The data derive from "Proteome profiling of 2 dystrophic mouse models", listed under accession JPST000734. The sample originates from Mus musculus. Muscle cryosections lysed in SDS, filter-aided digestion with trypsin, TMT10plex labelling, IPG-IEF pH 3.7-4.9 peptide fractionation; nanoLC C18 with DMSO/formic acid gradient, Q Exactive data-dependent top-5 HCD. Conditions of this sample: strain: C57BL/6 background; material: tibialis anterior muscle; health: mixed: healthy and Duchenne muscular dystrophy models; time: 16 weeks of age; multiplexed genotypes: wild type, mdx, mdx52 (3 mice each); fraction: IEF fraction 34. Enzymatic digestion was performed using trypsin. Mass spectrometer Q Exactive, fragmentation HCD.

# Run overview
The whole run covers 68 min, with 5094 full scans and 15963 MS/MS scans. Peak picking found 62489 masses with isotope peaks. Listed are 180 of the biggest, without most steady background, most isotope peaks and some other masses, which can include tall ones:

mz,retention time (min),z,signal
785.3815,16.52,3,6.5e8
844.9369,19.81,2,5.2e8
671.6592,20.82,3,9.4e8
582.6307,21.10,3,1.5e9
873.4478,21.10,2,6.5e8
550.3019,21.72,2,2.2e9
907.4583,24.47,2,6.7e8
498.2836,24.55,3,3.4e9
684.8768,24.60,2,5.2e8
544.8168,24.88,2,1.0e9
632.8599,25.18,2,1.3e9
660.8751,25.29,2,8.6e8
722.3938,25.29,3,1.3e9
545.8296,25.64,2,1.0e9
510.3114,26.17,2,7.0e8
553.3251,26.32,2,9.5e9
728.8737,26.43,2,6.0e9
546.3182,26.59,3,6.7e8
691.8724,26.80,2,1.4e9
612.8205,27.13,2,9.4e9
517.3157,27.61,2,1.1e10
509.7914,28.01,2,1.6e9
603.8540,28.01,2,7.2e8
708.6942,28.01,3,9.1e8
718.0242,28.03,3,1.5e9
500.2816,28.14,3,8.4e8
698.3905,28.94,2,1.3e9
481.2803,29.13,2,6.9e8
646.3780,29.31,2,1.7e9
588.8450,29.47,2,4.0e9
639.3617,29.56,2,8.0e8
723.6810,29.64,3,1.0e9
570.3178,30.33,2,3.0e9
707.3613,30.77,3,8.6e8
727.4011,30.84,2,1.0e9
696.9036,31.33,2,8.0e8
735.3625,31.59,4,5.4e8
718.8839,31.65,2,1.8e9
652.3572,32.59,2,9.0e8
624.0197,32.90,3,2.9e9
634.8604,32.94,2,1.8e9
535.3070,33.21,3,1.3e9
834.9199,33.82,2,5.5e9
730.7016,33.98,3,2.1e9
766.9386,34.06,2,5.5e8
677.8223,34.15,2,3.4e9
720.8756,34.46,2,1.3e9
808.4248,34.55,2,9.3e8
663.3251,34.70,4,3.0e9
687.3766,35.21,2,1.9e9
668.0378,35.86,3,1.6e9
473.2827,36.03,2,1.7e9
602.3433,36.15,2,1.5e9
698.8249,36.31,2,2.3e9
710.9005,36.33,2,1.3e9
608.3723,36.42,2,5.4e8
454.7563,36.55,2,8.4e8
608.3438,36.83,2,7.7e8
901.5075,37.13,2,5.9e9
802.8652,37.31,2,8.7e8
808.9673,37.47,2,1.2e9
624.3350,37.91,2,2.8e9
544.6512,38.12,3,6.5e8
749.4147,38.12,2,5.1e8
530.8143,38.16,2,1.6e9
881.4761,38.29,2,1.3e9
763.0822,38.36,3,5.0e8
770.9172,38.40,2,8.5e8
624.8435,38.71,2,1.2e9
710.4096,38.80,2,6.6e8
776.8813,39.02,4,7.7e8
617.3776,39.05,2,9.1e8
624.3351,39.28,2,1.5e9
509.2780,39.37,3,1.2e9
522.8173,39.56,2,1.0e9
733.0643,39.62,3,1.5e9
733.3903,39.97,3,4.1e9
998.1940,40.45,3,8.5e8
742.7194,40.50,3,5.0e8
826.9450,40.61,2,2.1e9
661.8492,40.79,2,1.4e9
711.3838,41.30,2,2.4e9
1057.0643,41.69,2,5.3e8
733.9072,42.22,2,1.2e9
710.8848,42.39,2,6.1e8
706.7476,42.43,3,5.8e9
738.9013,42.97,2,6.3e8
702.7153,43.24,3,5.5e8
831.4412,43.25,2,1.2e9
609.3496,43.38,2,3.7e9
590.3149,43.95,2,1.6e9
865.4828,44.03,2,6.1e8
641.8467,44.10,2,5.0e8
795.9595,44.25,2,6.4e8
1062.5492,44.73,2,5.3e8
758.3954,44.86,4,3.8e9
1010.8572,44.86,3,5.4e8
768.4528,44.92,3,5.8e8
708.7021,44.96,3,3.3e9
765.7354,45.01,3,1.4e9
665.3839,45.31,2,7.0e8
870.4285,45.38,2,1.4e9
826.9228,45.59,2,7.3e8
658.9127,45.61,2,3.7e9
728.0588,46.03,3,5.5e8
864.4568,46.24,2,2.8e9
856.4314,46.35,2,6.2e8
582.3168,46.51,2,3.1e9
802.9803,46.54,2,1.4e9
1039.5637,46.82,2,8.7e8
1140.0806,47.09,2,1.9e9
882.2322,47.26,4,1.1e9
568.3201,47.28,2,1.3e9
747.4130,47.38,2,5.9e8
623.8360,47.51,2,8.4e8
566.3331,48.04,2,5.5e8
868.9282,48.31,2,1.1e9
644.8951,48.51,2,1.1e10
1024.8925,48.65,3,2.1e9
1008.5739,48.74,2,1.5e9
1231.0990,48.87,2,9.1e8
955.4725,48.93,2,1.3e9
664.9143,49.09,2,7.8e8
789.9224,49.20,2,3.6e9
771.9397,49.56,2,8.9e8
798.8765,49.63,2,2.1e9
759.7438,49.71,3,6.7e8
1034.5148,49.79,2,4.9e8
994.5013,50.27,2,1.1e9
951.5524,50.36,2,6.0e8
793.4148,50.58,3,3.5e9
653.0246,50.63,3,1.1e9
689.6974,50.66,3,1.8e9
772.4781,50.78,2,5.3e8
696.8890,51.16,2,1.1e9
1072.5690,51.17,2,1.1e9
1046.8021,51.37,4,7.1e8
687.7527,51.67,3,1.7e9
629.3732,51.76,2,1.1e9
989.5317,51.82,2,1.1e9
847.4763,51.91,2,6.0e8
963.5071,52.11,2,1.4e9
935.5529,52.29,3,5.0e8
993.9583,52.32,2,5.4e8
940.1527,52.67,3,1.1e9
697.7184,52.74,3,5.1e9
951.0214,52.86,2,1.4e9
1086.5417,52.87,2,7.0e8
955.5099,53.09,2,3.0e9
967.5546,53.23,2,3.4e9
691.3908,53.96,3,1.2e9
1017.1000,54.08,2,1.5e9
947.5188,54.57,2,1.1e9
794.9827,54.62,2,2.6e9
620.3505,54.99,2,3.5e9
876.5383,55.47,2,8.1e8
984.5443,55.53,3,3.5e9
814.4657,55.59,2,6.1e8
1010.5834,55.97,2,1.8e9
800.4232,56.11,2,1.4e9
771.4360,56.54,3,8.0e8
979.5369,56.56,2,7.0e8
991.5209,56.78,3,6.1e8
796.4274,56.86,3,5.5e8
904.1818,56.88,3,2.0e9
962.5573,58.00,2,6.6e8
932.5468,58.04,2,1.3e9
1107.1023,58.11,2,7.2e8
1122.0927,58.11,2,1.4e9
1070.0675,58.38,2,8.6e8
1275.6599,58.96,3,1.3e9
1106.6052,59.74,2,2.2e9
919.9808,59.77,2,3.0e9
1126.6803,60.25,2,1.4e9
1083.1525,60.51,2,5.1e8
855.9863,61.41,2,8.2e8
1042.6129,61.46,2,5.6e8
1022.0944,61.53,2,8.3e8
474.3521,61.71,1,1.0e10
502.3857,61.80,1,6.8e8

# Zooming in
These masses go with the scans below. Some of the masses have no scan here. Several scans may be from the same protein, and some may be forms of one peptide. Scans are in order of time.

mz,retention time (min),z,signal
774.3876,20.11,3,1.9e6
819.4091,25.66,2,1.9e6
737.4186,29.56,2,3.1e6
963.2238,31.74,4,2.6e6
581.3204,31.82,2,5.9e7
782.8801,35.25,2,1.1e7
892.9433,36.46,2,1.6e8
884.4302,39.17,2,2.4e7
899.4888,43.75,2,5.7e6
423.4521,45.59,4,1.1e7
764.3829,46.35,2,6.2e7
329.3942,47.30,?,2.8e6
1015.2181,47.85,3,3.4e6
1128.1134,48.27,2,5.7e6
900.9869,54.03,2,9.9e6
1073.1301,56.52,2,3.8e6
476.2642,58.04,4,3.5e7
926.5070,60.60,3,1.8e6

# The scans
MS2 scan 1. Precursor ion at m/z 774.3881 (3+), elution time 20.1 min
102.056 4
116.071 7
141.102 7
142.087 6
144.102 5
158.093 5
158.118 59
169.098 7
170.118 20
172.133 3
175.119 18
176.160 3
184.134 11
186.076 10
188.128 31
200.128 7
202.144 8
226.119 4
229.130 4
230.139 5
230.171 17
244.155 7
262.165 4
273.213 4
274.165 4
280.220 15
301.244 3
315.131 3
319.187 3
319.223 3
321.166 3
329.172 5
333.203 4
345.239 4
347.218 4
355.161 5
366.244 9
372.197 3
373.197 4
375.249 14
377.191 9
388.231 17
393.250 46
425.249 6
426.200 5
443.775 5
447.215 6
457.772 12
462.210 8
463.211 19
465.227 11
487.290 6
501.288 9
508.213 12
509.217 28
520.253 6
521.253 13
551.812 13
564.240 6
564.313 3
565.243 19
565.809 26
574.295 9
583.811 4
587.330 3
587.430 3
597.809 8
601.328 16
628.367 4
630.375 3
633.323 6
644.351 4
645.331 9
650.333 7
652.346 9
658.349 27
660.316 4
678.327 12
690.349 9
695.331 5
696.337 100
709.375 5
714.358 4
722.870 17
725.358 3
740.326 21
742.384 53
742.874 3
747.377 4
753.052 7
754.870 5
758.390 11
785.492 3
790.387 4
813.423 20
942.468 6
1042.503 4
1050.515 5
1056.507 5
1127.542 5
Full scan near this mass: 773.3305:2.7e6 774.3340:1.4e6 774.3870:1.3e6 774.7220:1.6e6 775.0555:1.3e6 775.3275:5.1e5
Best match: [TMT6plex]-K[TMT6plex]M[Oxidation]DESEANEAPAGEAAAR 0.99
What each peak is:
175.119 → y1
388.231 → y4
574.295 → y6
645.331 → y7
742.384 → y8
813.423 → y9
942.468 → y10
1056.507 → y11
1127.542 → y12
587.430 → b1
425.249 → b3++
597.809 → b6++
633.323 → b7++
690.349 → b8++
754.870 → b9++
790.387 → b10++
158.093 → y1-NH3
229.130 → y2-NH3
725.358 → y8-NH3
785.492 → b3-CH4SO
753.052 → parent-CH4SO+++
102.056 → imm. E
230.171 → tag ion

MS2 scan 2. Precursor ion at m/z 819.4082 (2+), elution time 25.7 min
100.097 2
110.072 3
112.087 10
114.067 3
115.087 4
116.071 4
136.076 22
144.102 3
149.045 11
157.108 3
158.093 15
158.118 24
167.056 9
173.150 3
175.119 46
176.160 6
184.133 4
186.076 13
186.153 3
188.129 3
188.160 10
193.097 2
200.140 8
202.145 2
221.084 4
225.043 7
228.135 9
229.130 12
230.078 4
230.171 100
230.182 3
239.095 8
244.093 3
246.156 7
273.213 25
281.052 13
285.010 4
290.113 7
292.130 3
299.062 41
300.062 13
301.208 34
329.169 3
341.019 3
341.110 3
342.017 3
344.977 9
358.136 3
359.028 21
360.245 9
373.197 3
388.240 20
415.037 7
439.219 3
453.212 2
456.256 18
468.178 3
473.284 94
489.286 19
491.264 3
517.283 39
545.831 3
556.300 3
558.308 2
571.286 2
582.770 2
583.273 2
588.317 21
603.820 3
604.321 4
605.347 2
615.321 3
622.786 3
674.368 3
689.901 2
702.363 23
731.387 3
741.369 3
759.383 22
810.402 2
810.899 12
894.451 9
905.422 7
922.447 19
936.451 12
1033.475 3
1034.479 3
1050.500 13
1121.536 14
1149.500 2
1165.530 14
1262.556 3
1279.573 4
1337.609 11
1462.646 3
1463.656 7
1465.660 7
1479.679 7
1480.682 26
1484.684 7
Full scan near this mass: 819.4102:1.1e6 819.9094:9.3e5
Best match: [TMT6plex]-ASEANGYQDNIAR 0.99
What each peak is:
175.119 → y1
246.156 → y2
473.284 → y4
936.451 → y8
1121.536 → y10
1337.609 → y12
301.208 → b1
388.240 → b2
517.283 → b3
588.317 → b4
702.363 → b5
759.383 → b6
922.447 → b7
1050.500 → b8
1165.530 → b9
1279.573 → b10
157.108 → y1-H2O
158.093 → y1-NH3
229.130 → y2-NH3
456.256 → y4-NH3
571.286 → y5-NH3
741.369 → b6-H2O
905.422 → b7-NH3
1033.475 → b8-NH3
1262.556 → b10-NH3
273.213 → a1
360.245 → a2
489.286 → a3
674.368 → a5
731.387 → a6
894.451 → a7
810.402 → parent-H2O++
810.899 → parent-NH3++
200.140 → int(NI-CO)
228.135 → int(NI)
230.078 → int(DN)
244.093 → int(QD)
292.130 → int(YQ)
358.136 → int(QDN)
112.087 → imm. R-NH3
136.076 → imm. Y
230.171 → tag ion
1034.479 → b8-NH3 iso1

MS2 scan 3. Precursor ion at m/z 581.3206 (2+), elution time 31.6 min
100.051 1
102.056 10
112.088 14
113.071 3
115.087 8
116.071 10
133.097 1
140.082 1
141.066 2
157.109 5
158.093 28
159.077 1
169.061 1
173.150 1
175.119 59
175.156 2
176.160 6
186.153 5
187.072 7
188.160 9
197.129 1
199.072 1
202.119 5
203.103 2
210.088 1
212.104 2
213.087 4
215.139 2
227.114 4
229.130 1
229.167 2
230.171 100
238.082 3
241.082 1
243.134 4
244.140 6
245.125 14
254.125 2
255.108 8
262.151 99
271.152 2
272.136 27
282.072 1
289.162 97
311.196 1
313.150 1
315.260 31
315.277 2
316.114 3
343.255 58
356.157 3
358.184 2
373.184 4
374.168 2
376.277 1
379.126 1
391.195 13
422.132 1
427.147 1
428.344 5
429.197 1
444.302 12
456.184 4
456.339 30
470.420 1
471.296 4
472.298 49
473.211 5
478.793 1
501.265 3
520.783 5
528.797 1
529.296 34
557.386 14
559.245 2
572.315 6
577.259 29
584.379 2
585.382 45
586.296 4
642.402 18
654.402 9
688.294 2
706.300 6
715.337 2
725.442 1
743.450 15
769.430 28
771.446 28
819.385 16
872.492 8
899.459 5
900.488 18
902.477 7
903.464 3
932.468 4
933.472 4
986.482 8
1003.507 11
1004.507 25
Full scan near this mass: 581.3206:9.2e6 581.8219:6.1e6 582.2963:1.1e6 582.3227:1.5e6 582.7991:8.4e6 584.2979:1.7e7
Best match: [TMT6plex]-LLEGEESR 0.99
What each peak is:
175.119 → y1
262.151 → y2
391.195 → y3
577.259 → y5
706.300 → y6
819.385 → y7
343.255 → b1
456.339 → b2
585.382 → b3
642.402 → b4
771.446 → b5
900.488 → b6
157.109 → y1-H2O
158.093 → y1-NH3
244.140 → y2-H2O
245.125 → y2-NH3
373.184 → y3-H2O
374.168 → y3-NH3
559.245 → y5-H2O
688.294 → y6-H2O
315.260 → a1
428.344 → a2
557.386 → a3
743.450 → a5
872.492 → a6
572.315 → parent-H2O++
159.077 → int(EG-CO)
169.061 → int(EG-H2O)
187.072 → int(EG)
215.139 → int(LE-CO)
243.134 → int(LE)
316.114 → int(EGE)
429.197 → int(LEGE)
102.056 → imm. E
112.088 → imm. R-NH3
230.171 → tag ion

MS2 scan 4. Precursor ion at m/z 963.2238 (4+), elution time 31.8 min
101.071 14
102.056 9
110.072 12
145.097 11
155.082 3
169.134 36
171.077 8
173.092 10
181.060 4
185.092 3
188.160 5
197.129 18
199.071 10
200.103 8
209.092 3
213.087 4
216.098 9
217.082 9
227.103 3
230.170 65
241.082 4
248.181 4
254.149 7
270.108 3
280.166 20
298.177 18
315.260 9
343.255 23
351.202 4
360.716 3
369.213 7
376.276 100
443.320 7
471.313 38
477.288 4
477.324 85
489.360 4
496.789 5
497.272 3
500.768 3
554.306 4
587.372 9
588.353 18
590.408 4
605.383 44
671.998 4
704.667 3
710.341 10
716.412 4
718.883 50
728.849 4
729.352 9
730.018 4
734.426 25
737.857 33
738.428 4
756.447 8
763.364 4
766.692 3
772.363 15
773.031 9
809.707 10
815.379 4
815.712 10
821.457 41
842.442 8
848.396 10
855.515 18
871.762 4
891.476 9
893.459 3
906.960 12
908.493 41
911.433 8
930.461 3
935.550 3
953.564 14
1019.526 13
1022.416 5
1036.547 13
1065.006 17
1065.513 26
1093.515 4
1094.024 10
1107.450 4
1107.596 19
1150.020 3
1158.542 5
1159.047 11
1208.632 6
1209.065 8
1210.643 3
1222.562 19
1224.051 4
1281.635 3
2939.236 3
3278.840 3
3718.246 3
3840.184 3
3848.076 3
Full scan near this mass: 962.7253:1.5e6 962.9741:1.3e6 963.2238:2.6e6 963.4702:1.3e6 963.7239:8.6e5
Best match: [TMT6plex]-LQPSTVHDYRQEEGGSDGEEPVTAQSSEQTK[TMT6plex] with an M+2 precursor 0.99
What each peak is:
376.276 → y1
477.324 → y2
605.383 → y3
734.426 → y4
821.457 → y5
908.493 → y6
1036.547 → y7
1208.632 → y9
343.255 → b1
471.313 → b2
756.447 → b5
855.515 → b6
496.789 → b7++
1107.596 → b8
554.306 → b8++
842.442 → b12++
906.960 → b13++
671.998 → b16+++
1065.006 → b17++
710.341 → b17+++
1093.515 → b18++
729.352 → b18+++
772.363 → b19+++
1222.562 → b20++
815.379 → b20+++
587.372 → y3-H2O
588.353 → y3-NH3
716.412 → y4-H2O
1019.526 → y7-NH3
738.428 → b5-H2O
315.260 → a1
443.320 → a2
145.097 → int(TA-CO)
155.082 → int(TA-H2O)
169.134 → int(PV-CO)
173.092 → int(TA)
185.092 → int(PS)
197.129 → int(PV)
199.071 → int(SE-H2O)
200.103 → int(AQ)
209.092 → int(EP-H2O)
216.098 → int(QS)
217.082 → int(SE)
227.103 → int(EP)
280.166 → int(PVT-H2O)
298.177 → int(PVT)
369.213 → int(PVTA)
497.272 → int(PVTAQ)
101.071 → imm. Q
102.056 → imm. E
110.072 → imm. H
230.170 → tag ion
815.712 → b20+++ iso1
1065.513 → b17++ iso1
1094.024 → b18++ iso1

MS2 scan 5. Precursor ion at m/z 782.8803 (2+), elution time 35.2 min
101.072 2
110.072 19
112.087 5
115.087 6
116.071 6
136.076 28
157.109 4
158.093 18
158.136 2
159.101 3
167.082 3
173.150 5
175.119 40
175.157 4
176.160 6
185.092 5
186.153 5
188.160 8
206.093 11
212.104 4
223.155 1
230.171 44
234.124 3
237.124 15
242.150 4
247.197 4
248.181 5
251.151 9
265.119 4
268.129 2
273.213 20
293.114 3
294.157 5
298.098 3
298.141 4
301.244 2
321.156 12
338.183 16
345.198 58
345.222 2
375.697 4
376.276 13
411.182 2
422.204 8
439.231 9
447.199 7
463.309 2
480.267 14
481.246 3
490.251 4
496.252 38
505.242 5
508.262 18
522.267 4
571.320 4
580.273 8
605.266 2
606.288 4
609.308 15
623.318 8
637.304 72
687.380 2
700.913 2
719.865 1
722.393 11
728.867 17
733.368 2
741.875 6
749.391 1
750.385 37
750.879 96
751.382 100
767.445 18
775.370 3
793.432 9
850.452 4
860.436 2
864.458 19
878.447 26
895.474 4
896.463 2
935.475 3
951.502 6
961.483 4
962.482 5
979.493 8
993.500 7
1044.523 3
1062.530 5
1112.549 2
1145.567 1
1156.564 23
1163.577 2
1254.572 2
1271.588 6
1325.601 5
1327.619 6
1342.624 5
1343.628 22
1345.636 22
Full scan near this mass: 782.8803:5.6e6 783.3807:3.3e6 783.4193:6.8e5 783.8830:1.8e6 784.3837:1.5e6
Best match: [TMT6plex]-DYELQTM[Oxidation]TYR 0.99
What each peak is:
175.119 → y1
338.183 → y2
439.231 → y3
345.198 → b1
508.262 → b2
637.304 → b3
750.385 → b4
878.447 → b5
979.493 → b6
157.109 → y1-H2O
158.093 → y1-NH3
321.156 → y2-NH3
422.204 → y3-NH3
522.267 → y4-CH4SO
623.318 → y5-CH4SO
864.458 → y7-CH4SO
993.500 → y8-CH4SO
1156.564 → y9-CH4SO
490.251 → b2-H2O
860.436 → b5-H2O
961.483 → b6-H2O
1062.530 → b7-CH4SO
1163.577 → b8-CH4SO
480.267 → a2
609.308 → a3
722.393 → a4
850.452 → a5
951.502 → a6
750.879 → parent-CH4SO++
101.072 → imm. Q
112.087 → imm. R-NH3
136.076 → imm. Y
230.171 → tag ion
751.382 → parent-CH4SO++ iso1
962.482 → b6-H2O iso1

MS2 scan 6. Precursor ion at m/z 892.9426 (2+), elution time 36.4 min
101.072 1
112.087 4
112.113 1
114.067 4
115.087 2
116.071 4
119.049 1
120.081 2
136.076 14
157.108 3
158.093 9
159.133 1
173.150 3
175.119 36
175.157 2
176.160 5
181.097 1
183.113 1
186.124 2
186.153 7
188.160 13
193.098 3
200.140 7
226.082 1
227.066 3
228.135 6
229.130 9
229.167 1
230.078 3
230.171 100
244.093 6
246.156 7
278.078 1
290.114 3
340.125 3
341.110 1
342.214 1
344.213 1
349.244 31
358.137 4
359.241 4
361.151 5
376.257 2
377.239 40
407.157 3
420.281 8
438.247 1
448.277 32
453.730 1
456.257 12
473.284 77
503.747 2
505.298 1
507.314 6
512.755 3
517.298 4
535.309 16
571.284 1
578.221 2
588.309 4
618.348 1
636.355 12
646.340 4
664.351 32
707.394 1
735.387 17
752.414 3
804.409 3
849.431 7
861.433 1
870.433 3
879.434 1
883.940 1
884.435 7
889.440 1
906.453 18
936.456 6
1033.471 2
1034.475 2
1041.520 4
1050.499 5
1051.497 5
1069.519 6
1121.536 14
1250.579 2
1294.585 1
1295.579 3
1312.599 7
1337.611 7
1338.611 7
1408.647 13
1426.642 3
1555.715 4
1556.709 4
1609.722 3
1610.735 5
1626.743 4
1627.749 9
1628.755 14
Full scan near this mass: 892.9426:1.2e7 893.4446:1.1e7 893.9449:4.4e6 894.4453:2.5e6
Against scan 2, this peptide measures about 147.07 Da heavier. Shared peaks include that scan's y1, y2, y4, y8, y10 and y12. Moved by the same mass: that scan's b1 to 448.277 (b2 here), b2 to 535.309 (b3 here), b3 to 664.351 (b4 here), b4 to 735.387 (b5 here), b5 to 849.431 (b6 here).
Best match: [TMT6plex]-FASEANGYQDNIAR 0.99
What each peak is:
175.119 → y1
246.156 → y2
359.241 → y3
473.284 → y4
588.309 → y5
879.434 → y7
936.456 → y8
1050.499 → y9
1121.536 → y10
1250.579 → y11
1337.611 → y12
1408.647 → y13
377.239 → b1
448.277 → b2
535.309 → b3
664.351 → b4
735.387 → b5
849.431 → b6
906.453 → b7
1069.519 → b8
1312.599 → b10
1426.642 → b11
157.108 → y1-H2O
158.093 → y1-NH3
229.130 → y2-NH3
342.214 → y3-NH3
456.257 → y4-NH3
571.284 → y5-NH3
1033.471 → y9-NH3
517.298 → b3-H2O
646.340 → b4-H2O
1051.497 → b8-H2O
1294.585 → b10-H2O
1295.579 → b10-NH3
349.244 → a1
420.281 → a2
507.314 → a3
636.355 → a4
707.394 → a5
1041.520 → a8
883.940 → parent-H2O++
884.435 → parent-NH3++
200.140 → int(NI-CO)
228.135 → int(NI)
230.078 → int(DN)
244.093 → int(QD)
358.137 → int(QDN)
407.157 → int(YQD)
101.072 → imm. Q
112.087 → imm. R-NH3
120.081 → imm. F
136.076 → imm. Y
230.171 → tag ion
1034.475 → y9-NH3 iso1
1338.611 → y12 iso1

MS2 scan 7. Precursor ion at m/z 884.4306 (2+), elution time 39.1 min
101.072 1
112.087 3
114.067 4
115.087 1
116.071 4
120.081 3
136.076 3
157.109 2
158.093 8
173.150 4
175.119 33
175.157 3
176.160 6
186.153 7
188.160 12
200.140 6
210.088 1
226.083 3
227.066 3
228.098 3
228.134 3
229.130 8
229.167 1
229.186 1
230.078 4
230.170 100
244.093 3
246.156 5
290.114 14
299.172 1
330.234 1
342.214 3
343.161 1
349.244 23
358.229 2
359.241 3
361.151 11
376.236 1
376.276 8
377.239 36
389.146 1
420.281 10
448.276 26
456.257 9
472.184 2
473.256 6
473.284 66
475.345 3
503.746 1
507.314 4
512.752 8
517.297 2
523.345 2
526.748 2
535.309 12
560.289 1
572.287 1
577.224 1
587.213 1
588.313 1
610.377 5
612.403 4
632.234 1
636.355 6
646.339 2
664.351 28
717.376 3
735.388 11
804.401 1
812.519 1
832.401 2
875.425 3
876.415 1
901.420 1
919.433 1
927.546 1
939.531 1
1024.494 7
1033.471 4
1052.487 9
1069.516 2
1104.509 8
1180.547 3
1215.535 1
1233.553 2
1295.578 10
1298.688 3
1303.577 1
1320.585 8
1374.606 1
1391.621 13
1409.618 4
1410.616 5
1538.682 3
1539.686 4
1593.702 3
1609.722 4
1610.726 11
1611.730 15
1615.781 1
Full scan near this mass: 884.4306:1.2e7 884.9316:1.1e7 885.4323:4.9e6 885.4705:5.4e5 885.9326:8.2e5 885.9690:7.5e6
Against scan 6, the neutral mass is about 17.02 Da lighter. The peaks in common include scan 6's b3, b4, b5, y1, y2, y3, y4 and y5. Shifted by that mass: that scan's b6 to 832.401, b8 to 1052.487, b10 to 1295.578, b11 to 1409.618, y9 to 1033.471.
Best match: [TMT6plex]-FASEAN[Ammonia-loss]GYQDNIAR 0.50; or [TMT6plex]-FASEANGYQ[Ammonia-loss]DNIAR 0.20
Localization is not certain.
What each peak is for the first candidate:
175.119 → y1
246.156 → y2
359.241 → y3
473.284 → y4
588.313 → y5
1033.471 → y9
1104.509 → y10
1233.553 → y11
1320.585 → y12
1391.621 → y13
377.239 → b1
448.276 → b2
535.309 → b3
664.351 → b4
735.388 → b5
832.401 → b6
1052.487 → b8
1180.547 → b9
1295.578 → b10
1409.618 → b11
157.109 → y1-H2O
158.093 → y1-NH3
229.130 → y2-NH3
342.214 → y3-NH3
456.257 → y4-NH3
919.433 → y8-NH3
1215.535 → y11-H2O
1374.606 → y13-NH3
517.297 → b3-H2O
646.339 → b4-H2O
717.376 → b5-H2O
349.244 → a1
420.281 → a2
507.314 → a3
636.355 → a4
1024.494 → a8
875.425 → parent-H2O++
200.140 → int(NI-CO)
226.083 → int(AN[Ammonia-loss]G)
228.134 → int(NI)
230.078 → int(DN)
244.093 → int(QD)
299.172 → int(NIA)
343.161 → int(DNI)
389.146 → int(AN[Ammonia-loss]GY)
101.072 → imm. Q
112.087 → imm. R-NH3
120.081 → imm. F
136.076 → imm. Y
230.170 → tag ion
1410.616 → b11 iso1

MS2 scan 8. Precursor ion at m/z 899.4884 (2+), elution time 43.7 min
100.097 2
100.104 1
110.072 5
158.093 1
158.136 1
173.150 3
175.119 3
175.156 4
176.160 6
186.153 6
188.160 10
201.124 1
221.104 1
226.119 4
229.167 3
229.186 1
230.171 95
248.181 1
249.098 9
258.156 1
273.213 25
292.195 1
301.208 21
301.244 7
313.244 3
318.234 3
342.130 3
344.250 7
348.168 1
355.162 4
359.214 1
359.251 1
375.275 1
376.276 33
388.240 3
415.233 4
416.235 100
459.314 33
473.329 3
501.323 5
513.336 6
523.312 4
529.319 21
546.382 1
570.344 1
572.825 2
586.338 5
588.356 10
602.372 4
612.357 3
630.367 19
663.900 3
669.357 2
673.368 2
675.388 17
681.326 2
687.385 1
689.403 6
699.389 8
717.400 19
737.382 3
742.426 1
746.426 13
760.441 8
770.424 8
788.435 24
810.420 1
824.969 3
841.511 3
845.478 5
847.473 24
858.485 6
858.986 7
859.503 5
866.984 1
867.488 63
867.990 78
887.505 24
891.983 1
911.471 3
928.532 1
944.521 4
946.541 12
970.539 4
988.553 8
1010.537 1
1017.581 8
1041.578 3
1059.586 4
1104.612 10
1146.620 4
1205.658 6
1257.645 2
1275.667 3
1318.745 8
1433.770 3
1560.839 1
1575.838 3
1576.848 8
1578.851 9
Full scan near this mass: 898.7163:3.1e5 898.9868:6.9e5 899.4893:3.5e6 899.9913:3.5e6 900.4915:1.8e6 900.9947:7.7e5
Best match: [TMT6plex]-ADLTSAVTASEM[Oxidation]K[TMT6plex] 0.99
What each peak is:
376.276 → y1
523.312 → y2
810.420 → y5
911.471 → y6
1010.537 → y7
301.208 → b1
416.235 → b2
529.319 → b3
630.367 → b4
717.400 → b5
788.435 → b6
887.505 → b7
988.553 → b8
1059.586 → b9
1146.620 → b10
1275.667 → b11
359.251 → y1-NH3
459.314 → y2-CH4SO
588.356 → y3-CH4SO
675.388 → y4-CH4SO
746.426 → y5-CH4SO
847.473 → y6-CH4SO
946.541 → y7-CH4SO
1017.581 → y8-CH4SO
1104.612 → y9-CH4SO
1205.658 → y10-CH4SO
1318.745 → y11-CH4SO
1433.770 → y12-CH4SO
612.357 → b4-H2O
699.389 → b5-H2O
770.424 → b6-H2O
970.539 → b8-H2O
1041.578 → b9-H2O
1257.645 → b11-H2O
273.213 → a1
388.240 → a2
501.323 → a3
602.372 → a4
689.403 → a5
760.441 → a6
867.488 → parent-CH4SO++
230.171 → tag ion
867.990 → parent-CH4SO++ iso1

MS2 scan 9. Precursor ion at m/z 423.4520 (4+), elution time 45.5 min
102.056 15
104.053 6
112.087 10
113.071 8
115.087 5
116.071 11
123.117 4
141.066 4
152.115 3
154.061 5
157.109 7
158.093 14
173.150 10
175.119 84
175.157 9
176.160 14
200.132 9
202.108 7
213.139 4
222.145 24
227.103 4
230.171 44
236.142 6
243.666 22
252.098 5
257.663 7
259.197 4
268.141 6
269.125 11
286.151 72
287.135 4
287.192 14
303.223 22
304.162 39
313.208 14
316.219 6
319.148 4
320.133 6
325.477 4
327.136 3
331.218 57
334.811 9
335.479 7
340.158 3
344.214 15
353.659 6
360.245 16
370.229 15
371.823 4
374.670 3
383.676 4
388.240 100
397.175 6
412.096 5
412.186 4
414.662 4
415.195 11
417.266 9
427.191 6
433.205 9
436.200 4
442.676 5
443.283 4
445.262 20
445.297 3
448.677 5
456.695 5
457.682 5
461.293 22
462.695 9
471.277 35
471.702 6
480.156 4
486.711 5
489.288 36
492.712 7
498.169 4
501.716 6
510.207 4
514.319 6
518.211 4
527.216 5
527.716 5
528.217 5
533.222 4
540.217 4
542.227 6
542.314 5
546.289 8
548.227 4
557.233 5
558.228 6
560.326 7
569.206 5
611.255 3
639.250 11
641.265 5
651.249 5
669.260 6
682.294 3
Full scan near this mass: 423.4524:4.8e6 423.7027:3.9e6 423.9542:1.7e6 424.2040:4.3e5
Best match: none found

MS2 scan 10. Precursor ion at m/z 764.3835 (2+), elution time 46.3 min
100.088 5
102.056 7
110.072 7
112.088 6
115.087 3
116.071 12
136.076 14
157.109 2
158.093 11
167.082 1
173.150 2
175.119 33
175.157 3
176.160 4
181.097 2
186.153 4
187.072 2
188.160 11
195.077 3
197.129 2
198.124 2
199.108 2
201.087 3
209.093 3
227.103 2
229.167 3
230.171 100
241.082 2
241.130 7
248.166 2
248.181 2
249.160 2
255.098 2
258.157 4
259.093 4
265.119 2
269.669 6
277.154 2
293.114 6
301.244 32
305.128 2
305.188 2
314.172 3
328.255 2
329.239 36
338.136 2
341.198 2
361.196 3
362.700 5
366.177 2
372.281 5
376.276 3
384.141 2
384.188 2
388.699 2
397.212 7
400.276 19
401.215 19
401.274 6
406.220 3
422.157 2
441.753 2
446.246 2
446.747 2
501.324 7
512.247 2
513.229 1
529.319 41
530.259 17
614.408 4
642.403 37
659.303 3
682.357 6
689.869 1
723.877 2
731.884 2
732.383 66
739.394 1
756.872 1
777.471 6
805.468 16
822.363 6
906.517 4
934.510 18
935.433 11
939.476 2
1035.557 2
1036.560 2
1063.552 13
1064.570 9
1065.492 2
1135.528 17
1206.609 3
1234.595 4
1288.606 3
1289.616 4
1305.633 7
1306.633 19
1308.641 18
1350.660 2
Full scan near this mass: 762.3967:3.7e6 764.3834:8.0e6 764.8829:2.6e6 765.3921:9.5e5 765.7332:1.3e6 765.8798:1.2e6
Best match: [TMT6plex]-VAELYEEE[Methyl]M[Oxidation]R 0.85
What each peak is:
175.119 → y1
329.239 → b1
400.276 → b2
529.319 → b3
642.403 → b4
805.468 → b5
934.510 → b6
1063.552 → b7
1206.609 → b8
157.109 → y1-H2O
158.093 → y1-NH3
258.157 → y2-CH4SO
305.128 → y2-NH3
401.215 → y3-CH4SO
530.259 → y4-CH4SO
659.303 → y5-CH4SO
822.363 → y6-CH4SO
1135.528 → y9-CH4SO
301.244 → a1
372.281 → a2
501.324 → a3
614.408 → a4
777.471 → a5
906.517 → a6
1035.557 → a7
732.383 → parent-CH4SO++
314.172 → int(AEL)
422.157 → int(YEE)
102.056 → imm. E
112.088 → imm. R-NH3
136.076 → imm. Y
230.171 → tag ion
1036.560 → a7 iso1

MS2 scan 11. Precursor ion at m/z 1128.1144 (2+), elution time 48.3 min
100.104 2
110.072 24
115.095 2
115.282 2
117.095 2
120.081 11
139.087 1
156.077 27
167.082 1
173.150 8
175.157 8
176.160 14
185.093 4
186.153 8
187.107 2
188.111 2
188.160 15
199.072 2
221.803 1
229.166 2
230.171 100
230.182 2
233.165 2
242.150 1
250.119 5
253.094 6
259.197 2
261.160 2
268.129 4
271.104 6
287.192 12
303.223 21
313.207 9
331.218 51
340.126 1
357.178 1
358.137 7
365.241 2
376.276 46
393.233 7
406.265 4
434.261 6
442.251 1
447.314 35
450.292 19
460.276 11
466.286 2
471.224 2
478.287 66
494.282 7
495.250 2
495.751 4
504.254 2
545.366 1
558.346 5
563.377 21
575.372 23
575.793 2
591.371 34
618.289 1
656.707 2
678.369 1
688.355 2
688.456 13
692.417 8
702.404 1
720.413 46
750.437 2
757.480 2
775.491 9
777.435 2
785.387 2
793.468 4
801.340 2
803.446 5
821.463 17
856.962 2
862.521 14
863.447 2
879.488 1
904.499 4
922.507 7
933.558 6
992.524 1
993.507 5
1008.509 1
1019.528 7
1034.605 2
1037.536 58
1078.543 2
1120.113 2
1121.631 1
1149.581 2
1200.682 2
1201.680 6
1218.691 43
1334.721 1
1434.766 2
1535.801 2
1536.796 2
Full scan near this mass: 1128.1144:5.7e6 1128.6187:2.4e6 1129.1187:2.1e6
Best match: [TMT6plex]-TFIETTDPSTASSLQAK[TMT6plex] 0.99
What each peak is:
376.276 → y1
447.314 → y2
575.372 → y3
688.456 → y4
775.491 → y5
862.521 → y6
933.558 → y7
1034.605 → y8
1121.631 → y9
1218.691 → y10
1434.766 → y12
1535.801 → y13
331.218 → b1
478.287 → b2
591.371 → b3
720.413 → b4
821.463 → b5
922.507 → b6
1037.536 → b7
558.346 → y3-NH3
757.480 → y5-H2O
1200.682 → y10-H2O
460.276 → b2-H2O
702.404 → b4-H2O
803.446 → b5-H2O
904.499 → b6-H2O
1019.528 → b7-H2O
303.223 → a1
450.292 → a2
563.377 → a3
692.417 → a4
793.468 → a5
167.082 → int(PS-H2O)
185.093 → int(PS)
233.165 → int(FI-CO)
242.150 → int(LQ)
261.160 → int(FI)
357.178 → int(PSTA)
120.081 → imm. F
230.171 → tag ion
1536.796 → y13 iso1

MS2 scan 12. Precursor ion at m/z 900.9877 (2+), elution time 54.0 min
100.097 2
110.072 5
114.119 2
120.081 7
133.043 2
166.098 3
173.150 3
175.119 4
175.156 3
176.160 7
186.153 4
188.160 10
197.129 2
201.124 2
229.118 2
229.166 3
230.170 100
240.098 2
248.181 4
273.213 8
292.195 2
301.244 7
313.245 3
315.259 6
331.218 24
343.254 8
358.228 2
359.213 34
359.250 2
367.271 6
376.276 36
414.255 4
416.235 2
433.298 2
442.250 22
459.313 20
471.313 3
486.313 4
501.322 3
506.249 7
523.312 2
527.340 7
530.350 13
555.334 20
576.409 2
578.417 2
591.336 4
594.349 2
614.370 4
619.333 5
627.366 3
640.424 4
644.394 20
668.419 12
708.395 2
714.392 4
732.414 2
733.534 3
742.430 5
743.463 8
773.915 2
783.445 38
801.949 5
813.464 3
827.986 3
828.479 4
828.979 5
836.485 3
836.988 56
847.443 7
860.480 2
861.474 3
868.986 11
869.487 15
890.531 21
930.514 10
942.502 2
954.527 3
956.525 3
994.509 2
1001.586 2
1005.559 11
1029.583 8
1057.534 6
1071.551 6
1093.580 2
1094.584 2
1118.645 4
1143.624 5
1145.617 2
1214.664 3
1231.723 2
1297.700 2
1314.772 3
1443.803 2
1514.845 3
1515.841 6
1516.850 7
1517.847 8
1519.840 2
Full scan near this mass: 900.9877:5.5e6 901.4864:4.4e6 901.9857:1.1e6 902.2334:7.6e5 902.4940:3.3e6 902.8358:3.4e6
Best match: [TMT6plex]-EM[Oxidation]LLDFVNAM[Oxidation]K[TMT6plex] 0.99
What each peak is:
376.276 → y1
523.312 → y2
594.349 → y3
708.395 → y4
954.527 → y6
359.213 → b1
506.249 → b2
619.333 → b3
732.414 → b4
847.443 → b5
994.509 → b6
1093.580 → b7
359.250 → y1-NH3
459.313 → y2-CH4SO
530.350 → y3-CH4SO
644.394 → y4-CH4SO
743.463 → y5-CH4SO
890.531 → y6-CH4SO
1005.559 → y7-CH4SO
1118.645 → y8-CH4SO
1231.723 → y9-CH4SO
442.250 → b2-CH4SO
555.334 → b3-CH4SO
668.419 → b4-CH4SO
783.445 → b5-CH4SO
930.514 → b6-CH4SO
1029.583 → b7-CH4SO
1143.624 → b8-CH4SO
1214.664 → b9-CH4SO
331.218 → a1
591.336 → a3
868.986 → parent-CH4SO++
120.081 → imm. F
230.170 → tag ion
869.487 → parent-CH4SO++ iso1
1094.584 → b7 iso1

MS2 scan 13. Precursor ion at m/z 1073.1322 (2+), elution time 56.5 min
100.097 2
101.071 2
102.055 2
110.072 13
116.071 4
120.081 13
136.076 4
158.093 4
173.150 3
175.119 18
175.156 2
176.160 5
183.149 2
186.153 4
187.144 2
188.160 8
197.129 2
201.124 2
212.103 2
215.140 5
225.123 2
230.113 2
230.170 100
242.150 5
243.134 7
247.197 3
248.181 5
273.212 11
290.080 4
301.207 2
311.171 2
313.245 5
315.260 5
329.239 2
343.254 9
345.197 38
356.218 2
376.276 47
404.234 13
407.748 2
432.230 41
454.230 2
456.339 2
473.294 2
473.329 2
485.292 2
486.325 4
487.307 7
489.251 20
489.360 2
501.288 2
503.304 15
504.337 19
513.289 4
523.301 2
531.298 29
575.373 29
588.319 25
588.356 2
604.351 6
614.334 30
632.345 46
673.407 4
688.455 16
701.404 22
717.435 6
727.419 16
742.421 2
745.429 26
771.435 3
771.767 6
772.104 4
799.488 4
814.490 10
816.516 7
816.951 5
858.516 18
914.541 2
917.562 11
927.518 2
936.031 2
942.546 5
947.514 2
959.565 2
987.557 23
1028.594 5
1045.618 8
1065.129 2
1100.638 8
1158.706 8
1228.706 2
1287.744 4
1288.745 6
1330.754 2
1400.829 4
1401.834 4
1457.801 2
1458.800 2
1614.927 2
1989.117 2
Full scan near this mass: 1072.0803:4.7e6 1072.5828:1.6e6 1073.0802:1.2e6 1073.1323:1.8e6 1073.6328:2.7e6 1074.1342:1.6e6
Best match: [TMT6plex]-DSVTILELQTQLAQK[TMT6plex] 0.99
What each peak is:
376.276 → y1
504.337 → y2
575.373 → y3
688.455 → y4
816.516 → y5
917.562 → y6
1045.618 → y7
1158.706 → y8
1287.744 → y9
1400.829 → y10
345.197 → b1
432.230 → b2
531.298 → b3
632.345 → b4
745.429 → b5
858.516 → b6
987.557 → b7
1100.638 → b8
1228.706 → b9
1457.801 → b11
486.325 → y2-H2O
487.307 → y2-NH3
799.488 → y5-NH3
1028.594 → y7-NH3
513.289 → b3-H2O
614.334 → b4-H2O
727.419 → b5-H2O
404.234 → a2
503.304 → a3
604.351 → a4
717.435 → a5
959.565 → a7
187.144 → int(TI-CO)
197.129 → int(TI-H2O)
201.124 → int(VT)
212.103 → int(QT-H2O)
215.140 → int(TI)
225.123 → int(LE-H2O)
230.113 → int(QT)
242.150 → int(LQ)
243.134 → int(LE)
356.218 → int(ILE)
101.071 → imm. Q
102.055 → imm. E
230.170 → tag ion
1288.745 → y9 iso1
1401.834 → y10 iso1
1458.800 → b11 iso1

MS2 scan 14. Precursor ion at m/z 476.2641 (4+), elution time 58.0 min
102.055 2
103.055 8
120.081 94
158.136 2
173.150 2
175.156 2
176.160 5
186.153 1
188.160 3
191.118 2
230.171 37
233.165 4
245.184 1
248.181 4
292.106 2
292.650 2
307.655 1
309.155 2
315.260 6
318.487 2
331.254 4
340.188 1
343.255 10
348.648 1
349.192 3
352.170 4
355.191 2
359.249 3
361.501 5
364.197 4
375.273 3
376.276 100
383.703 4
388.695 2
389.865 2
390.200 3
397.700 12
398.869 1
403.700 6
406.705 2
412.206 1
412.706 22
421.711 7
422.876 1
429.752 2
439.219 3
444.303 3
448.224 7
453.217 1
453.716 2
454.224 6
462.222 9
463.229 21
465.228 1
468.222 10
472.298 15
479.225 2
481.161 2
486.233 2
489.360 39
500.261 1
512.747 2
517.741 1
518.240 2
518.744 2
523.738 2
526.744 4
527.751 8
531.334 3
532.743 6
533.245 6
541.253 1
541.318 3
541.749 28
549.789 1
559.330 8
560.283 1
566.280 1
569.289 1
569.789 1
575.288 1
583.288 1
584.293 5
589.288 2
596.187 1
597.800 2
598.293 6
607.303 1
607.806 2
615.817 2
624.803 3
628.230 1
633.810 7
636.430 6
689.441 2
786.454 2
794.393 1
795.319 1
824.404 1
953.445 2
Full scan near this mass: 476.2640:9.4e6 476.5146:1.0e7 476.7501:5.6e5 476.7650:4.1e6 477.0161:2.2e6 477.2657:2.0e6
Best match: [TMT6plex]-IESLNEEIAFLK[TMT6plex] with a calcium ion in place of two protons (+37.947 Da); the site is not settled 0.90
What each peak is:
376.276 → y1
489.360 → y2
245.184 → y2++
636.430 → y3
615.817 → y8++
343.255 → b1
472.298 → b2
559.330 → b3
786.454 → b5
953.445 → b6
359.249 → y1-NH3
549.789 → y7-H2O++
607.303 → y8-NH3++
541.318 → b3-H2O
315.260 → a1
444.303 → a2
531.334 → a3
481.161 → int(E[Cation:Ca]EIA)
102.055 → imm. E
120.081 → imm. F
230.171 → tag ion
607.806 → y8-NH3++ iso1

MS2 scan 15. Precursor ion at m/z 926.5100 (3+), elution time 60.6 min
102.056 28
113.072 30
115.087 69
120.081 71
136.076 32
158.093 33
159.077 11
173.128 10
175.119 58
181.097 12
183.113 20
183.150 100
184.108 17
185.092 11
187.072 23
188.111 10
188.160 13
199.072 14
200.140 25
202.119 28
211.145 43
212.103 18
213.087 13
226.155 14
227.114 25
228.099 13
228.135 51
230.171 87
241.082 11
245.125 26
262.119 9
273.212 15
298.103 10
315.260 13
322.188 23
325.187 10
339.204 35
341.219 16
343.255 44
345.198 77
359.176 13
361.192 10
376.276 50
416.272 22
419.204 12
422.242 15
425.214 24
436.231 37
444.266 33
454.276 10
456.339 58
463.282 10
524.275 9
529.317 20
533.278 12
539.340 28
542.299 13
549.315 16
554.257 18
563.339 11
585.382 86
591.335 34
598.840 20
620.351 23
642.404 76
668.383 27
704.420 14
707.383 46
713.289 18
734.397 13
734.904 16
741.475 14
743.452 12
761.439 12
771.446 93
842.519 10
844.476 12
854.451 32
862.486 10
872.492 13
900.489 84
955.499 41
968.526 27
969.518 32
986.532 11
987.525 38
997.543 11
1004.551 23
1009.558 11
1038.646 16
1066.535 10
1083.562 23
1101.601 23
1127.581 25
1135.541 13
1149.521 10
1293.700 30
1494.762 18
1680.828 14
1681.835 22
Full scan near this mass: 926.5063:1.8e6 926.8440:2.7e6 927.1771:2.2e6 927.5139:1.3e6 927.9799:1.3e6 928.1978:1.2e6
Best match: [TMT6plex]-LLEGEESRINLPIQTFSALNFR with an M+1 precursor 0.55; or [TMT6plex]-LLEGEESRIN[Deamidated]LPIQTFSALNFR 0.45
Either deamidation, or the instrument picked a heavier isotope.
What each peak is for the first candidate:
175.119 → y1
322.188 → y2
436.231 → y3
549.315 → y4
620.351 → y5
707.383 → y6
854.451 → y7
955.499 → y8
1083.562 → y9
1293.700 → y11
343.255 → b1
456.339 → b2
585.382 → b3
642.404 → b4
771.446 → b5
900.489 → b6
987.525 → b7
158.093 → y1-NH3
419.204 → y3-NH3
1066.535 → y9-NH3
533.278 → y9-H2O++
969.518 → b7-H2O
315.260 → a1
743.452 → a5
872.492 → a6
325.187 → int(NLP)
339.204 → int(PIQ)
341.219 → int(INL)
102.056 → imm. E
120.081 → imm. F
230.171 → tag ion

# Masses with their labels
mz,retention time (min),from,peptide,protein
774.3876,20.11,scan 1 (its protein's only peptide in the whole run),[TMT6plex]-K[TMT6plex]M[Oxidation]DESEANEAPAGEAAAR,Oxr1 (rests on one peptide)
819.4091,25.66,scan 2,[TMT6plex]-ASEANGYQDNIAR,Des
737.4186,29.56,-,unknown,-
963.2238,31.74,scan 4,[TMT6plex]-LQPSTVHDYRQEEGGSDGEEPVTAQSSEQTK[TMT6plex] with an M+2 precursor,Dst
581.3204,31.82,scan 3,[TMT6plex]-LLEGEESR,Des (or a close relative)
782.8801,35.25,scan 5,[TMT6plex]-DYELQTM[Oxidation]TYR,Dst
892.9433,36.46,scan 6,[TMT6plex]-FASEANGYQDNIAR,Des
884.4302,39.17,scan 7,[TMT6plex]-FASEAN[Ammonia-loss]GYQDNIAR (uncertain),"Des, if the peptide is right"
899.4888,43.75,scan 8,[TMT6plex]-ADLTSAVTASEM[Oxidation]K[TMT6plex],Dst
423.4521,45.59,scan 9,unknown,-
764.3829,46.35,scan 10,[TMT6plex]-VAELYEEE[Methyl]M[Oxidation]R,Des
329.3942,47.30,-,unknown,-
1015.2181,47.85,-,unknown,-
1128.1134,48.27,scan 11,[TMT6plex]-TFIETTDPSTASSLQAK[TMT6plex],Dst
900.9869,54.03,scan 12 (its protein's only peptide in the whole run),[TMT6plex]-EM[Oxidation]LLDFVNAM[Oxidation]K[TMT6plex],Lmod3 (rests on one peptide)
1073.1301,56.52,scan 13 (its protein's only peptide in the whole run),[TMT6plex]-DSVTILELQTQLAQK[TMT6plex],Golga4 (rests on one peptide)
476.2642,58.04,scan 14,[TMT6plex]-IESLNEEIAFLK[TMT6plex] with a calcium ion in place of two protons (+37.947 Da) (unlocalised),Des
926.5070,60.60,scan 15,[TMT6plex]-LLEGEESRINLPIQTFSALNFR with an M+1 precursor (uncertain),Des

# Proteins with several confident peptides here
- Scans 2, 3, 6, 10, 14 and 15: 6 peptides of Desmin (Des, P31001). These scans cover residues 150-159, 228-239, 355-368 and 407-428 of its 469 residues. 1 of the peptides could also come from a close relative. Scan 7 may belong here too.
- Scans 4, 5, 8 and 11: 4 peptides of Dystonin (Dst, Q91ZU6). These scans cover residues 1363-1372, 1955-1985, 2883-2895 and 4154-4170 of its 7393 residues.